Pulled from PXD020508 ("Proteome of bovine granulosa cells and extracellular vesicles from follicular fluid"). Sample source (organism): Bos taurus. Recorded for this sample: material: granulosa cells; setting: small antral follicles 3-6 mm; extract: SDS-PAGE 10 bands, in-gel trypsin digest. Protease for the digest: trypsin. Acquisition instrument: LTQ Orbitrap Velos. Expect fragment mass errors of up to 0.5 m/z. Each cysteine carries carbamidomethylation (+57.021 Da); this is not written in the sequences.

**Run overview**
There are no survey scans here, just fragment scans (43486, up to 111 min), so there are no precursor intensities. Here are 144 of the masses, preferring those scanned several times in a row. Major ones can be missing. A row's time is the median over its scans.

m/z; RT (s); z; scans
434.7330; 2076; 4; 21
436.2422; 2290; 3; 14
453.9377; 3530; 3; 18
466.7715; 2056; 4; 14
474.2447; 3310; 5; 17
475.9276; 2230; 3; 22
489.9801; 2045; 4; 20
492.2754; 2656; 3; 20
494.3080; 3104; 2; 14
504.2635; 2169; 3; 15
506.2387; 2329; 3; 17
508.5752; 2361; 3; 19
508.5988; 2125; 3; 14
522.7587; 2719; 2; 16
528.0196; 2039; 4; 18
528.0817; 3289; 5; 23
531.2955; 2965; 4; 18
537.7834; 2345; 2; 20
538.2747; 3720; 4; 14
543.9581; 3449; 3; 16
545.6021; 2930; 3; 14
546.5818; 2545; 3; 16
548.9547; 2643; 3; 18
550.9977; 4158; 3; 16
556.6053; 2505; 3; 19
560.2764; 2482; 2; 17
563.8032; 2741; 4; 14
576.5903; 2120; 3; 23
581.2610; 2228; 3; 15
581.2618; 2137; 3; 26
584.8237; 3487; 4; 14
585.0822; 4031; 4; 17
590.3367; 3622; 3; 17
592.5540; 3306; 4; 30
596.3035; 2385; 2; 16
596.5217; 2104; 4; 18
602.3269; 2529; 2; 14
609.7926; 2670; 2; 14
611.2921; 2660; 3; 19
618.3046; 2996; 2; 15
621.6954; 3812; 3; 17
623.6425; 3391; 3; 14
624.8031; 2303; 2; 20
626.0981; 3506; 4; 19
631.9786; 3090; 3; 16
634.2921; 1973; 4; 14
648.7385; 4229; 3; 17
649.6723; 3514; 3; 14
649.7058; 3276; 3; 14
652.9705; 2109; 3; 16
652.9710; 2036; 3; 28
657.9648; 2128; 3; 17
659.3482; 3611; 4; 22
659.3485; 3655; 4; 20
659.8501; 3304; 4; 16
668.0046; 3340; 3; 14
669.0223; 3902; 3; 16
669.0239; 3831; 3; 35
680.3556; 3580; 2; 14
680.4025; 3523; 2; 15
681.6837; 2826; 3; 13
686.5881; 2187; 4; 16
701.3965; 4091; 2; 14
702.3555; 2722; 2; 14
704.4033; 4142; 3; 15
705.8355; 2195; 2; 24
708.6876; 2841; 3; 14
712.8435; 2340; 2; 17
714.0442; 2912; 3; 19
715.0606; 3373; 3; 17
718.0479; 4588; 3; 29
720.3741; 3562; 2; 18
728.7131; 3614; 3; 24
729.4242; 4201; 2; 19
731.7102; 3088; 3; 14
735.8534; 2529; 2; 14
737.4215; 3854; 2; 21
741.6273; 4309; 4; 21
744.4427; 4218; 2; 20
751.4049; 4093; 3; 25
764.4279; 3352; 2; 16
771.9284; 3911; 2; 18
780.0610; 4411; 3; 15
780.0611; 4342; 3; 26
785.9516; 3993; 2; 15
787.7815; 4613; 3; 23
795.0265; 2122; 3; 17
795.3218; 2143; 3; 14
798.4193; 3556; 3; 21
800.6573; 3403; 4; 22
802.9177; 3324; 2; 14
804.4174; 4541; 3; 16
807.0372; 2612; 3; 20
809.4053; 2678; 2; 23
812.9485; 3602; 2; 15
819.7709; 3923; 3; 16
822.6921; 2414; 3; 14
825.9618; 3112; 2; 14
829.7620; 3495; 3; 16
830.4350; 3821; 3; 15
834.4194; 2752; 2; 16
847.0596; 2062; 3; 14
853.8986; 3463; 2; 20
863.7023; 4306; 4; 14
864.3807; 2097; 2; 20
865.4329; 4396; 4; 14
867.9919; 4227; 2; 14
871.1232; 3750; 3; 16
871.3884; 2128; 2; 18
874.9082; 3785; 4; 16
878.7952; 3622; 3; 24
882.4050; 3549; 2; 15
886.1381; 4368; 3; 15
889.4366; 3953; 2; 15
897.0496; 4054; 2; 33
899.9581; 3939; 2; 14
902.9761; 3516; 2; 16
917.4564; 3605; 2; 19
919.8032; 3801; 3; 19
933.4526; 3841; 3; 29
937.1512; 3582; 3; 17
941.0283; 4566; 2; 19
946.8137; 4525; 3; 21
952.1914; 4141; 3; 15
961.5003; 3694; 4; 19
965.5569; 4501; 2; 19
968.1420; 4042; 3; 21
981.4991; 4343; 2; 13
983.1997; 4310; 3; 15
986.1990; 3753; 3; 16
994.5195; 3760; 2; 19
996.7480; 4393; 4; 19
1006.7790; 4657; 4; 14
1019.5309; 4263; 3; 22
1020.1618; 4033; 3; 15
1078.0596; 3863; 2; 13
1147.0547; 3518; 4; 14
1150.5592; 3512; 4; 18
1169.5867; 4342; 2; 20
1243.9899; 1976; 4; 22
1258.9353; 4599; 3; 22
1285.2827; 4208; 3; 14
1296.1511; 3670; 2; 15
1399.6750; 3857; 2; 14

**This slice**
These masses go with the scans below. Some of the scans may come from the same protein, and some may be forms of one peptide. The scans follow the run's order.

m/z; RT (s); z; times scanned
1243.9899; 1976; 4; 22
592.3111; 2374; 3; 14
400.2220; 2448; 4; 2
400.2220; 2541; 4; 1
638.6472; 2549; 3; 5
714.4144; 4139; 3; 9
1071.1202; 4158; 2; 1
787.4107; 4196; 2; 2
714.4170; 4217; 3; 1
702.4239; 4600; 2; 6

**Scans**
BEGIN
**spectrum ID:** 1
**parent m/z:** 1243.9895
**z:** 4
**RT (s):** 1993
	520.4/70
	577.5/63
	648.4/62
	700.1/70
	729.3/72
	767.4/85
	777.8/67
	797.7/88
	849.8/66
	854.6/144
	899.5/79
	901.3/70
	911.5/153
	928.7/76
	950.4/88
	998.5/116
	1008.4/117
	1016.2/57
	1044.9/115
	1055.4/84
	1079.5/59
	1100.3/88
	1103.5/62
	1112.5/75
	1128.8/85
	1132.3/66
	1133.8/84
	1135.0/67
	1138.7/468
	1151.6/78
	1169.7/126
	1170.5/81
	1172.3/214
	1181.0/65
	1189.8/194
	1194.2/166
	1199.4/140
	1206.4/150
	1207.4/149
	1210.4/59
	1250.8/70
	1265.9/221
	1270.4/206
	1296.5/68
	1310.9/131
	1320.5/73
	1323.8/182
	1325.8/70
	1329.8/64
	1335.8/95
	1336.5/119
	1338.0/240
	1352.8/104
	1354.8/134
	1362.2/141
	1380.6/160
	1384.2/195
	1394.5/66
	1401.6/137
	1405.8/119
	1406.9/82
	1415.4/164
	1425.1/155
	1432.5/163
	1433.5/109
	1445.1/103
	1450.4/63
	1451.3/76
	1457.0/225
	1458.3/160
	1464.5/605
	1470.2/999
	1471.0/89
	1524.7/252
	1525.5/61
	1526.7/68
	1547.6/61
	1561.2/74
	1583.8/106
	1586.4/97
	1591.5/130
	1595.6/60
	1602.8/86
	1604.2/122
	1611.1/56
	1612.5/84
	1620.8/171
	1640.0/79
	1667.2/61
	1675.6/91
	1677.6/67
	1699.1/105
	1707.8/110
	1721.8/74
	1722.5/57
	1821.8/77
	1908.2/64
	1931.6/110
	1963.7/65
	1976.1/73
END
Fragment annotation: none
Putative IDs: unidentified

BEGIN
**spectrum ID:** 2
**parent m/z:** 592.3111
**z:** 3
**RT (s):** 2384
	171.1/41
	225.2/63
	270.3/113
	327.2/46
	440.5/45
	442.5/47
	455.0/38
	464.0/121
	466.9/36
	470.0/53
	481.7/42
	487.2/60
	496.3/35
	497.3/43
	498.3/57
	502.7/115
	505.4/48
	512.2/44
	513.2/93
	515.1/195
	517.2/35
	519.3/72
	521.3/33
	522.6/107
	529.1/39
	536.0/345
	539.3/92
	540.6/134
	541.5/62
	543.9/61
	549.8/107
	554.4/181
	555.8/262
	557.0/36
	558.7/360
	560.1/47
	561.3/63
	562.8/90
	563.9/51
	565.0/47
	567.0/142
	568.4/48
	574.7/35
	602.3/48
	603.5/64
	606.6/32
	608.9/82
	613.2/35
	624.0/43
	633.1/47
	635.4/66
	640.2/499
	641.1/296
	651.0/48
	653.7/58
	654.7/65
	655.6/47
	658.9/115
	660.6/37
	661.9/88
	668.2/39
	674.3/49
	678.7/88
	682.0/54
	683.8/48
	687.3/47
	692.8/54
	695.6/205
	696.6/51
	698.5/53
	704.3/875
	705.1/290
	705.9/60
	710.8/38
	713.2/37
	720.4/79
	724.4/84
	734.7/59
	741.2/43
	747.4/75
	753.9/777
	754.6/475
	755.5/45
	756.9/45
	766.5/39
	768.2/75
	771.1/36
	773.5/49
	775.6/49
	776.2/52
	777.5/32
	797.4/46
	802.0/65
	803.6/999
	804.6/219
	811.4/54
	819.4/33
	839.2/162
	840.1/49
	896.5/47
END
Fragment annotation: [(497.3, "b_5"), (536.0, "b_10(2+)"), (640.2, "y_12(2+)"), (704.3, "y_13(2+)")]
Putative IDs:
1) IPTGQLTM[Oxidation]IVGQVGCGK, 45%
2) none of these, 55%
Protein: ATP binding cassette subfamily C member 9 (ABCC9, A0A3Q1NJB7), if the peptide is right

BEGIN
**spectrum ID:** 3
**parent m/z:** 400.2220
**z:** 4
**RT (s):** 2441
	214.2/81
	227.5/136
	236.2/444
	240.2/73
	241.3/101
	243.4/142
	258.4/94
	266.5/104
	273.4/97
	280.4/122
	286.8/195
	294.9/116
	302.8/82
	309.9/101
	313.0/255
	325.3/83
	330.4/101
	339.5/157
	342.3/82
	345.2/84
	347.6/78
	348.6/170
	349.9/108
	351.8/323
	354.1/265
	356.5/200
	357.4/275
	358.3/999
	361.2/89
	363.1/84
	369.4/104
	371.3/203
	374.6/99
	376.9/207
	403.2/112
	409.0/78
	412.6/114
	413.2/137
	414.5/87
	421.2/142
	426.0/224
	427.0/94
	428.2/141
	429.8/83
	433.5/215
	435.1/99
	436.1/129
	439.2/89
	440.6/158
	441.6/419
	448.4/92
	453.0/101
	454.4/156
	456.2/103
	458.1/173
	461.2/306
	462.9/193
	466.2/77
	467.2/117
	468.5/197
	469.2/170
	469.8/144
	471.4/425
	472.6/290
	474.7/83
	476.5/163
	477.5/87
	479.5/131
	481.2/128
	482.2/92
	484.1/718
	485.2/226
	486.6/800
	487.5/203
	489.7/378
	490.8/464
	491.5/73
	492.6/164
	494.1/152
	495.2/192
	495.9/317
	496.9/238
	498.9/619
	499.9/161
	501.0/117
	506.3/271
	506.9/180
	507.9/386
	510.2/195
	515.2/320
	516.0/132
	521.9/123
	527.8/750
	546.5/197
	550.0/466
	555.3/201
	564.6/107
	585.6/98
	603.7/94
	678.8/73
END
Fragment annotation: [(357.4, "b_4"), (358.3, "b_8(2+)"), (585.6, "y_5")]
Putative IDs:
1) AEVGEDGGARALLALR, 90%
Protein: Forkhead box protein K1 (FOXK1, F1MP14)

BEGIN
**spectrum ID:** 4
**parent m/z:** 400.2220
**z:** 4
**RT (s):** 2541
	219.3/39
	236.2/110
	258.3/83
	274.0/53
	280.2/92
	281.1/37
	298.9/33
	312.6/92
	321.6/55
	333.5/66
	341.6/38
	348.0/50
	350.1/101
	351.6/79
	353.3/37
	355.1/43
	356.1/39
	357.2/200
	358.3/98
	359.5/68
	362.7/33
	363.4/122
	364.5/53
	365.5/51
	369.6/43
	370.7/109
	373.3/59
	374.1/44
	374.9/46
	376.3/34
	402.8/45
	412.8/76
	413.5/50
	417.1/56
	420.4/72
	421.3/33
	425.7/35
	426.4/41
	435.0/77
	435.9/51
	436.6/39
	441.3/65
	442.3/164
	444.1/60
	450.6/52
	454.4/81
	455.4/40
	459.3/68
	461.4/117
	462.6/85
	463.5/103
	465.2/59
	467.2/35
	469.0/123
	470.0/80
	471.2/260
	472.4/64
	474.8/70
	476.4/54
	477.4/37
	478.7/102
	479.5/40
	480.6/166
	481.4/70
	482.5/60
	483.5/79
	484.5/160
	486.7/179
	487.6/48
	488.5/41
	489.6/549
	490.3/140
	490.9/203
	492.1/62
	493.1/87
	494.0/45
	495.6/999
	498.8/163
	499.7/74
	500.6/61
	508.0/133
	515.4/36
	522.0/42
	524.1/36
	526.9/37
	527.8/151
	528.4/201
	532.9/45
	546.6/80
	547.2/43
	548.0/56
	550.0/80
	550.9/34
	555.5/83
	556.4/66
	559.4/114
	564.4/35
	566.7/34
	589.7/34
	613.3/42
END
Fragment annotation: [(357.2, "b_4"), (442.3, "y_8(2+)")]
Putative IDs:
1) AEVGEDGGARALLALR, 85%
2) none of these, 15%
Protein: Forkhead box protein K1 (FOXK1, F1MP14)

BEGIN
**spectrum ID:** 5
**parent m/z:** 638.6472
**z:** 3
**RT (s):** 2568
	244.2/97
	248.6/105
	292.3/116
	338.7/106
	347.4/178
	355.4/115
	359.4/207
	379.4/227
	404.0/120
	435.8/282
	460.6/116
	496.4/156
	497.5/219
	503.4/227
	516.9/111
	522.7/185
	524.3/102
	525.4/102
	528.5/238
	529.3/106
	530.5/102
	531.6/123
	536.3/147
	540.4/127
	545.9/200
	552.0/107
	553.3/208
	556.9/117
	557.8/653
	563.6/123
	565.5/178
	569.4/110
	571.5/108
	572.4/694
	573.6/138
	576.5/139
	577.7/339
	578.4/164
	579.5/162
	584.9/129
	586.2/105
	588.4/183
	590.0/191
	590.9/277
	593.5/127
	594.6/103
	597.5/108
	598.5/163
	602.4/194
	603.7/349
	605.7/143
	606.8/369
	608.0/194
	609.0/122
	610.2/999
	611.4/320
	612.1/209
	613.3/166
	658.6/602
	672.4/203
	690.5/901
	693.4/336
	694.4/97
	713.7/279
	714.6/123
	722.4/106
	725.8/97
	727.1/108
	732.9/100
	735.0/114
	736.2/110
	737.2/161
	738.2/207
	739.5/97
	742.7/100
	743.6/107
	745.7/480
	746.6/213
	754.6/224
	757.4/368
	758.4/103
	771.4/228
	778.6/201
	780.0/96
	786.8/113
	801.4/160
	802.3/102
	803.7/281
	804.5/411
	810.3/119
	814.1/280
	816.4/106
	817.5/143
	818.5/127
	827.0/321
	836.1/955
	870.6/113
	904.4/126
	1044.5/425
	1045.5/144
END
Fragment annotation: [(244.2, "b_3"), (496.4, "y_4"), (522.7, "b_10(2+)"), (553.3, "y_5"), (557.8, "y_15(3+)"), (572.4, "y_11(2+)"), (610.2, "y_6"), (611.4, "y_6 isotope"), (672.4, "b_6 or b_13-H2O(2+)"), (690.5, "y_13(2+)"), (754.6, "y_14(2+)"), (757.4, "y_7"), (758.4, "y_7 isotope"), (771.4, "b_7"), (778.6, "b_15(2+)"), (814.1, "b_16(2+)"), (836.1, "y_15(2+)"), (870.6, "y_8 or b_17(2+)"), (1044.5, "b_10"), (1045.5, "b_10 isotope")]
Putative IDs:
1) SGVYQHVSGEIM[Oxidation]GGHAIR, 99%
Protein: Cathepsin B (CTSB, P07688)

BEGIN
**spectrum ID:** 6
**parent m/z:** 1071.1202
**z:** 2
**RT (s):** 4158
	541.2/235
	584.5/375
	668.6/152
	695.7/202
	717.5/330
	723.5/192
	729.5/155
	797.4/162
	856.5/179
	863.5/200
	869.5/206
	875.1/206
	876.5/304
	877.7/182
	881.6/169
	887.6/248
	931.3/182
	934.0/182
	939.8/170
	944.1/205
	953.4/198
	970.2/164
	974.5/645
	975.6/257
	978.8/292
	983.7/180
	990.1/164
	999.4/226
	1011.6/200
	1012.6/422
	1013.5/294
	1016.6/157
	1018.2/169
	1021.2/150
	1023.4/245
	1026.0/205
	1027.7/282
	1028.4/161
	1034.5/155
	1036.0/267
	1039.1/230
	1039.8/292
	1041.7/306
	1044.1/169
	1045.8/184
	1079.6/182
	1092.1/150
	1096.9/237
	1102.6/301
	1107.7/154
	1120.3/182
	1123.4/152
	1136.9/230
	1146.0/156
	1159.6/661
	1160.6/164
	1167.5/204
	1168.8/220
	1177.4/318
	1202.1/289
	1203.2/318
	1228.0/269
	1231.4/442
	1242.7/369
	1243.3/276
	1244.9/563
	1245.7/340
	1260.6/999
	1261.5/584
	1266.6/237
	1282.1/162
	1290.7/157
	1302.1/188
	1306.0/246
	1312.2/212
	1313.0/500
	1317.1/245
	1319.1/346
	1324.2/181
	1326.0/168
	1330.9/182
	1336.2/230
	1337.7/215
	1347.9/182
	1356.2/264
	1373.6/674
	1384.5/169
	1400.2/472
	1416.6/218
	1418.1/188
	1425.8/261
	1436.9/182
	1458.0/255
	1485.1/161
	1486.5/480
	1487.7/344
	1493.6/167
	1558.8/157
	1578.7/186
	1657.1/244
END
Fragment annotation: [(584.5, "b_6"), (717.5, "y_7"), (863.5, "b_9-H2O"), (869.5, "y_9-H2O"), (881.6, "b_9"), (887.6, "y_9"), (974.5, "y_10"), (975.6, "y_10 isotope"), (1027.7, "y_22(2+) or y_11-H2O"), (1039.8, "b_11"), (1045.8, "y_11"), (1079.6, "b_12-NH3"), (1096.9, "b_12"), (1102.6, "y_12"), (1159.6, "y_13"), (1160.6, "y_13 isotope"), (1260.6, "y_14"), (1261.5, "y_14 isotope"), (1373.6, "y_15"), (1657.1, "y_18")]
Putative IDs:
1) SVKGLVALITGGASGLGLATAER, 99%
Protein: 3-hydroxyacyl-CoA dehydrogenase type-2 (HSD17B10, O02691)

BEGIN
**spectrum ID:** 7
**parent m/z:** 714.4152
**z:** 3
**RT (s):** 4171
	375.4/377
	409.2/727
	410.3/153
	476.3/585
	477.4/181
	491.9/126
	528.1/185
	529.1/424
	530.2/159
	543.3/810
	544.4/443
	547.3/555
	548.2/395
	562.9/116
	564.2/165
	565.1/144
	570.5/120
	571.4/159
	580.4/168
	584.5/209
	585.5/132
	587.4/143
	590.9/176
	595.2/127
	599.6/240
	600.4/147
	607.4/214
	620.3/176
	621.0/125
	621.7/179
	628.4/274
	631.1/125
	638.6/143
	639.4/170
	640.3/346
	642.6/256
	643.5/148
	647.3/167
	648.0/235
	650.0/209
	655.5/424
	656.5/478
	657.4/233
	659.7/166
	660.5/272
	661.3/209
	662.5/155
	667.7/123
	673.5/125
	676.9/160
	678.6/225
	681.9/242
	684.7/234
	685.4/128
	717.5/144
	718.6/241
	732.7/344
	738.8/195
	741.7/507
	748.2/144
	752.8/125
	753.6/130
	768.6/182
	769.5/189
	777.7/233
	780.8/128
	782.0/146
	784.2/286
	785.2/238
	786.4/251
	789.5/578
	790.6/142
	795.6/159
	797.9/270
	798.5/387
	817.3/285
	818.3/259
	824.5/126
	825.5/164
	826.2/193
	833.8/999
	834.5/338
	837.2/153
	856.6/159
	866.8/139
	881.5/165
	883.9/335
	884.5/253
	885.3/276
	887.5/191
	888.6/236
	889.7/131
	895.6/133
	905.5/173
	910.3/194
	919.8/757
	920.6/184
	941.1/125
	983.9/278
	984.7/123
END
Same neutral mass as scan 6, at another charge and at about the same time. The peaks in common include that scan's b_9, y_7 and y_9.
Fragment annotation: [(375.4, "y_3"), (476.3, "y_4"), (477.4, "y_4 isotope"), (547.3, "y_5"), (580.4, "y_13(2+)"), (584.5, "b_6 or b_13(2+)"), (631.1, "y_14(2+)"), (655.5, "b_7"), (656.5, "b_15(2+)"), (660.5, "y_6"), (717.5, "y_7"), (741.7, "b_17(2+)"), (768.6, "b_8"), (833.8, "b_19(2+)"), (881.5, "b_9"), (883.9, "b_20(2+)"), (887.5, "y_9"), (919.8, "b_21(2+)")]
Putative IDs:
1) SVKGLVALITGGASGLGLATAER, 99%
Protein: 3-hydroxyacyl-CoA dehydrogenase type-2 (HSD17B10, O02691)

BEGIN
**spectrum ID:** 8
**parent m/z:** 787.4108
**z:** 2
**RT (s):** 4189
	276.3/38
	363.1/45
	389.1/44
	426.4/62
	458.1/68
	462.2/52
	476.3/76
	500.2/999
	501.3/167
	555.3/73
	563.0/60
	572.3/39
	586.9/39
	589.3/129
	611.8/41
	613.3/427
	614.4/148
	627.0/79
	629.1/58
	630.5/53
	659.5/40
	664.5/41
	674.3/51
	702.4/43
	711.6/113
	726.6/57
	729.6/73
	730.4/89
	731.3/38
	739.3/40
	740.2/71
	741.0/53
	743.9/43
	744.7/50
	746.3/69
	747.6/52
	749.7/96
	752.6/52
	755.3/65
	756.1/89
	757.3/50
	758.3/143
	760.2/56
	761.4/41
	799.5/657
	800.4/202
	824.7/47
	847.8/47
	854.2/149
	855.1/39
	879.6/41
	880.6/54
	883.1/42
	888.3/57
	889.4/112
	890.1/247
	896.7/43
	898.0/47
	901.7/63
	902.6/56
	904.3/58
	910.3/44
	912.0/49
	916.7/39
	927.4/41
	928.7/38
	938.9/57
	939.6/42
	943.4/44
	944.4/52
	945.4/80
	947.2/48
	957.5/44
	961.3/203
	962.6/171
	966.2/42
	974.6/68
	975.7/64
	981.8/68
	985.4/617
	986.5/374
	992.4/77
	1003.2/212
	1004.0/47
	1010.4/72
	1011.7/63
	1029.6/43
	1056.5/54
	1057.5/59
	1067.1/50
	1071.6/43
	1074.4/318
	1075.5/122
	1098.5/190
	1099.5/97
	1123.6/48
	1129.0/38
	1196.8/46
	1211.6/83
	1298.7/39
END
Fragment annotation: [(363.1, "b_3"), (458.1, "b_4-H2O"), (500.2, "y_4"), (501.3, "y_4 isotope"), (589.3, "b_5"), (613.3, "y_5"), (614.4, "y_5 isotope"), (758.3, "b_6-NH3"), (799.5, "y_6"), (800.4, "y_6 isotope"), (943.4, "b_7-H2O"), (944.4, "b_7-NH3"), (961.3, "b_7"), (985.4, "y_7"), (986.5, "y_7 isotope"), (1056.5, "b_8-H2O"), (1057.5, "b_8-NH3"), (1074.4, "b_8"), (1075.5, "b_8 isotope"), (1098.5, "y_8"), (1099.5, "y_8 isotope"), (1211.6, "y_9"), (1298.7, "y_10")]
Putative IDs:
1) M[Oxidation]QSLLWWLPVER, 99%
Protein: Inactive C-alpha-formylglycine-generating enzyme 2 (SUMF2, Q58CP2)

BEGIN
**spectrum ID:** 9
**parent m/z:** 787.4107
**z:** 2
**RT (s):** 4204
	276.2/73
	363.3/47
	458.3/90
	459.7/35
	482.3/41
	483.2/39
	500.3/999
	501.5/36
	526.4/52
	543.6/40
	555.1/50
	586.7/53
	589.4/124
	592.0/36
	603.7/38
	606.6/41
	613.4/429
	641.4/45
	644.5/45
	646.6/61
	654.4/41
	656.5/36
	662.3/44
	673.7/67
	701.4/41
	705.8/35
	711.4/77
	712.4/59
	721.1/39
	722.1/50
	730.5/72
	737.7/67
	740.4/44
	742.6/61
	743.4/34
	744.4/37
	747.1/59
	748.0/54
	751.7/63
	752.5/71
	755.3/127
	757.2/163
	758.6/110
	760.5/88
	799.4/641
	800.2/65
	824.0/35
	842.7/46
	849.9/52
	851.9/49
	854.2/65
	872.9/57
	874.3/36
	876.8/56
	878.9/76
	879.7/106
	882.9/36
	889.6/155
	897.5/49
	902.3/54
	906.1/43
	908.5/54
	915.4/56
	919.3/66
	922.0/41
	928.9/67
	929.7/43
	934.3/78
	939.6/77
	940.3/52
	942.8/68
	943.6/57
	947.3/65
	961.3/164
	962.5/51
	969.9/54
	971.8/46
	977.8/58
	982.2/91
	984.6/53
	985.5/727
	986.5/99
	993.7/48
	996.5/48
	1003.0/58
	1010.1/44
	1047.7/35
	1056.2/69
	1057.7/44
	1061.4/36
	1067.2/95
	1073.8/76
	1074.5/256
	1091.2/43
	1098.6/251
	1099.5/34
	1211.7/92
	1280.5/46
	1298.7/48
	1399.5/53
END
Same precursor as scan 8 and at about the same time. Recurring here: that scan's b_8, y_4, y_5, y_6, y_7, y_8, y_9 and y_10.
Fragment annotation: [(276.2, "b_2"), (363.3, "b_3"), (458.3, "b_4-H2O"), (482.3, "y_4-H2O"), (500.3, "y_4"), (501.5, "y_4 isotope"), (589.4, "b_5"), (613.4, "y_5"), (799.4, "y_6"), (961.3, "b_7"), (962.5, "b_7 isotope"), (985.5, "y_7"), (986.5, "y_7 isotope"), (1074.5, "b_8"), (1098.6, "y_8"), (1099.5, "y_8 isotope"), (1211.7, "y_9"), (1298.7, "y_10")]
Putative IDs:
1) M[Oxidation]QSLLWWLPVER, 99%
Protein: Inactive C-alpha-formylglycine-generating enzyme 2 (SUMF2, Q58CP2)

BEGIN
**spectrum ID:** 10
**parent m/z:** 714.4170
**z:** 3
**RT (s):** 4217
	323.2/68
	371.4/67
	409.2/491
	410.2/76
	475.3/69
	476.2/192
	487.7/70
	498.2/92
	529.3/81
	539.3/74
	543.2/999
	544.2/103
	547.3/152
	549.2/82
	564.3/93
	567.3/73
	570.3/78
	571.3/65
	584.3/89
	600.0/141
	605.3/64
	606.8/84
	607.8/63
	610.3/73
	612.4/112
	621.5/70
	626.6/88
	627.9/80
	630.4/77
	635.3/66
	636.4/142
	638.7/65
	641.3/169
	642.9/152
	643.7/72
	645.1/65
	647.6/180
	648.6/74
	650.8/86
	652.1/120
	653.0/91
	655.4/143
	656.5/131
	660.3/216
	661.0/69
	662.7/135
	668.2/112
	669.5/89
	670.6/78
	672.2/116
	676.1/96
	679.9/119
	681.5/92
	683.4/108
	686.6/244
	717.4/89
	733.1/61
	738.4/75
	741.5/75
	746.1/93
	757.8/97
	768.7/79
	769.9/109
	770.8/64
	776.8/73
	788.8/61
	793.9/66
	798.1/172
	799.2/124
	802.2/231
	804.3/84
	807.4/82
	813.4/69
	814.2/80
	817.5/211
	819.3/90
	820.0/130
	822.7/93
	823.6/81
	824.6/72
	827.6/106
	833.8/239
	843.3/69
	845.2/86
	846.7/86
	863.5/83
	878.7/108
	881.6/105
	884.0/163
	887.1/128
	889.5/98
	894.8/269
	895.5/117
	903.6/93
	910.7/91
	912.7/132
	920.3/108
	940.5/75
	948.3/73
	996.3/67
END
Same precursor as scan 7. Shared peaks include scan 7's b_9, b_17(2+), b_19(2+), b_20(2+), y_4, y_5, y_6 and y_7.
Fragment annotation: [(476.2, "y_4"), (487.7, "y_10(2+)"), (529.3, "y_5-H2O"), (543.2, "y_12-H2O(2+) or y_12-NH3(2+)"), (547.3, "y_5"), (584.3, "b_6 or b_13(2+)"), (655.4, "b_7"), (660.3, "y_6"), (717.4, "y_7"), (741.5, "b_17(2+)"), (798.1, "b_18(2+)"), (813.4, "y_8-NH3"), (833.8, "b_19(2+)"), (881.6, "b_9"), (884.0, "b_20(2+)")]
Putative IDs:
1) SVKGLVALITGGASGLGLATAER, 99%
Protein: 3-hydroxyacyl-CoA dehydrogenase type-2 (HSD17B10, O02691)

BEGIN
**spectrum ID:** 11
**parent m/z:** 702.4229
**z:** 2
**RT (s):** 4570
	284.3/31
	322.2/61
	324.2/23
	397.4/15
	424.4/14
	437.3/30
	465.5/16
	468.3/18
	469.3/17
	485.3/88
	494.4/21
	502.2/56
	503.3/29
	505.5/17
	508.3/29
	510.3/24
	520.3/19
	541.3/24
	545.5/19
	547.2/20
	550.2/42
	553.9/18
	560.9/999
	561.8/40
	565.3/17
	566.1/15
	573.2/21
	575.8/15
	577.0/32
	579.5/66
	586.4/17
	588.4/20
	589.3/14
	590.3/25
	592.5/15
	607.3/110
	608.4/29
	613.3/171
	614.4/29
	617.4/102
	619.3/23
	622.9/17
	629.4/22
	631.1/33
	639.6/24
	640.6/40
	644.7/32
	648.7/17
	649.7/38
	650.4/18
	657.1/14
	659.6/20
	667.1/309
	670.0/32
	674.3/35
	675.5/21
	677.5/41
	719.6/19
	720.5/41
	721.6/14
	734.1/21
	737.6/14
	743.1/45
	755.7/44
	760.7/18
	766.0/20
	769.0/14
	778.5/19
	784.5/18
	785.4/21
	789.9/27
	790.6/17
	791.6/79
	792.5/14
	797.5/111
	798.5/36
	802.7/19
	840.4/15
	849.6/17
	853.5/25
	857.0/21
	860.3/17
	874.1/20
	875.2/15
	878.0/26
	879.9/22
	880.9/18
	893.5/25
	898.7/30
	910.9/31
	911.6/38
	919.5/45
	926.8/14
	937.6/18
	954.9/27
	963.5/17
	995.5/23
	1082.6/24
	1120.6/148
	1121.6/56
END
Fragment annotation: [(284.3, "b_3"), (322.2, "y_2"), (485.3, "y_3"), (494.4, "b_5"), (560.9, "y_9(2+)"), (579.5, "a_6"), (607.3, "b_6"), (608.4, "b_6 isotope"), (613.3, "y_4"), (614.4, "y_4 isotope"), (617.4, "y_10(2+)"), (720.5, "b_7"), (721.6, "b_7 isotope"), (791.6, "b_8"), (792.5, "b_8 isotope"), (797.5, "y_6"), (798.5, "y_6 isotope"), (893.5, "y_7-NH3"), (1120.6, "y_9"), (1121.6, "y_9 isotope")]
Putative IDs:
1) GLLPLLLAQYFR, 99%
Protein: carbonic anhydrase (CA14, A0AAA9SVP0)

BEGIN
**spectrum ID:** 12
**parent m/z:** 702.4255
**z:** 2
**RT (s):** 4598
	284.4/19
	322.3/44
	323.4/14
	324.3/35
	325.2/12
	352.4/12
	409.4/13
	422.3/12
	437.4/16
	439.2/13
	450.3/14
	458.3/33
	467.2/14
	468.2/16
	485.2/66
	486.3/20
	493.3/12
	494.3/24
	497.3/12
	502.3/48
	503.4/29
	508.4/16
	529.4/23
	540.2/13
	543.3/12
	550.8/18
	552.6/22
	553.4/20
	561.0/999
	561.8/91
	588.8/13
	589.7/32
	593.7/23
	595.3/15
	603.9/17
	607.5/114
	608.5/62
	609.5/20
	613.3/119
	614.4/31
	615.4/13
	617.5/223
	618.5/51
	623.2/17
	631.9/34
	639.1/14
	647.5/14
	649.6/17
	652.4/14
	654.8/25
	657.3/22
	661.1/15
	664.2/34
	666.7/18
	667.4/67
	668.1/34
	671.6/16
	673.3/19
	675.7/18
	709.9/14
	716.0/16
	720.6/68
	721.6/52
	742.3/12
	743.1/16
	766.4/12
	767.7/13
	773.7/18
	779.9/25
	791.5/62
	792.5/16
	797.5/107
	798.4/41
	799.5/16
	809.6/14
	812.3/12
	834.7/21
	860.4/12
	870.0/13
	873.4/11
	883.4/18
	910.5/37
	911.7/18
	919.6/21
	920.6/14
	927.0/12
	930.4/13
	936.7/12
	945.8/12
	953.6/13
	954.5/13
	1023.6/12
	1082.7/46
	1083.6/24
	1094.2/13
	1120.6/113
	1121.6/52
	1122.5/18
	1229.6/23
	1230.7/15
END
The same precursor as scan 11 and at about the same time. Recurring here: scan 11's b_8, y_2, y_3, y_4, y_6, y_9, y_9(2+) and y_10(2+).
Fragment annotation: [(322.3, "y_2"), (485.2, "y_3"), (486.3, "y_3 isotope"), (494.3, "b_5"), (561.0, "y_9(2+)"), (607.5, "b_6"), (613.3, "y_4"), (614.4, "y_4 isotope"), (617.5, "y_10(2+)"), (667.4, "y_5-NH3"), (720.6, "b_7"), (791.5, "b_8"), (792.5, "b_8 isotope"), (797.5, "y_6"), (798.4, "y_6 isotope"), (910.5, "y_7"), (919.6, "b_9"), (920.6, "b_9 isotope"), (1082.7, "b_10"), (1083.6, "b_10 isotope"), (1120.6, "y_9"), (1121.6, "y_9 isotope"), (1229.6, "b_11"), (1230.7, "b_11 isotope")]
Putative IDs:
1) GLLPLLLAQYFR, 99%
Protein: carbonic anhydrase (CA14, A0AAA9SVP0)

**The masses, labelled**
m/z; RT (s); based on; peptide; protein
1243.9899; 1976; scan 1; unlabelled; -
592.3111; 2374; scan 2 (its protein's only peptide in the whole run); IPTGQLTM[Oxidation]IVGQVGCGK (only a guess); ABCC9, if the peptide is right (rests on one peptide)
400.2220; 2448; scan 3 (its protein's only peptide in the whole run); AEVGEDGGARALLALR; FOXK1 (rests on one peptide)
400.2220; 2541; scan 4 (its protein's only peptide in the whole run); AEVGEDGGARALLALR; FOXK1 (rests on one peptide)
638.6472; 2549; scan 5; SGVYQHVSGEIM[Oxidation]GGHAIR; CTSB
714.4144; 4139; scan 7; SVKGLVALITGGASGLGLATAER; HSD17B10
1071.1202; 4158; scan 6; SVKGLVALITGGASGLGLATAER; HSD17B10
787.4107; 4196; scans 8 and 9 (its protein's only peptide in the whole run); M[Oxidation]QSLLWWLPVER; SUMF2 (rests on one peptide)
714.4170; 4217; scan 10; SVKGLVALITGGASGLGLATAER; HSD17B10
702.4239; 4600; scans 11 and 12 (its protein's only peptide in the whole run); GLLPLLLAQYFR; CA14 (rests on one peptide)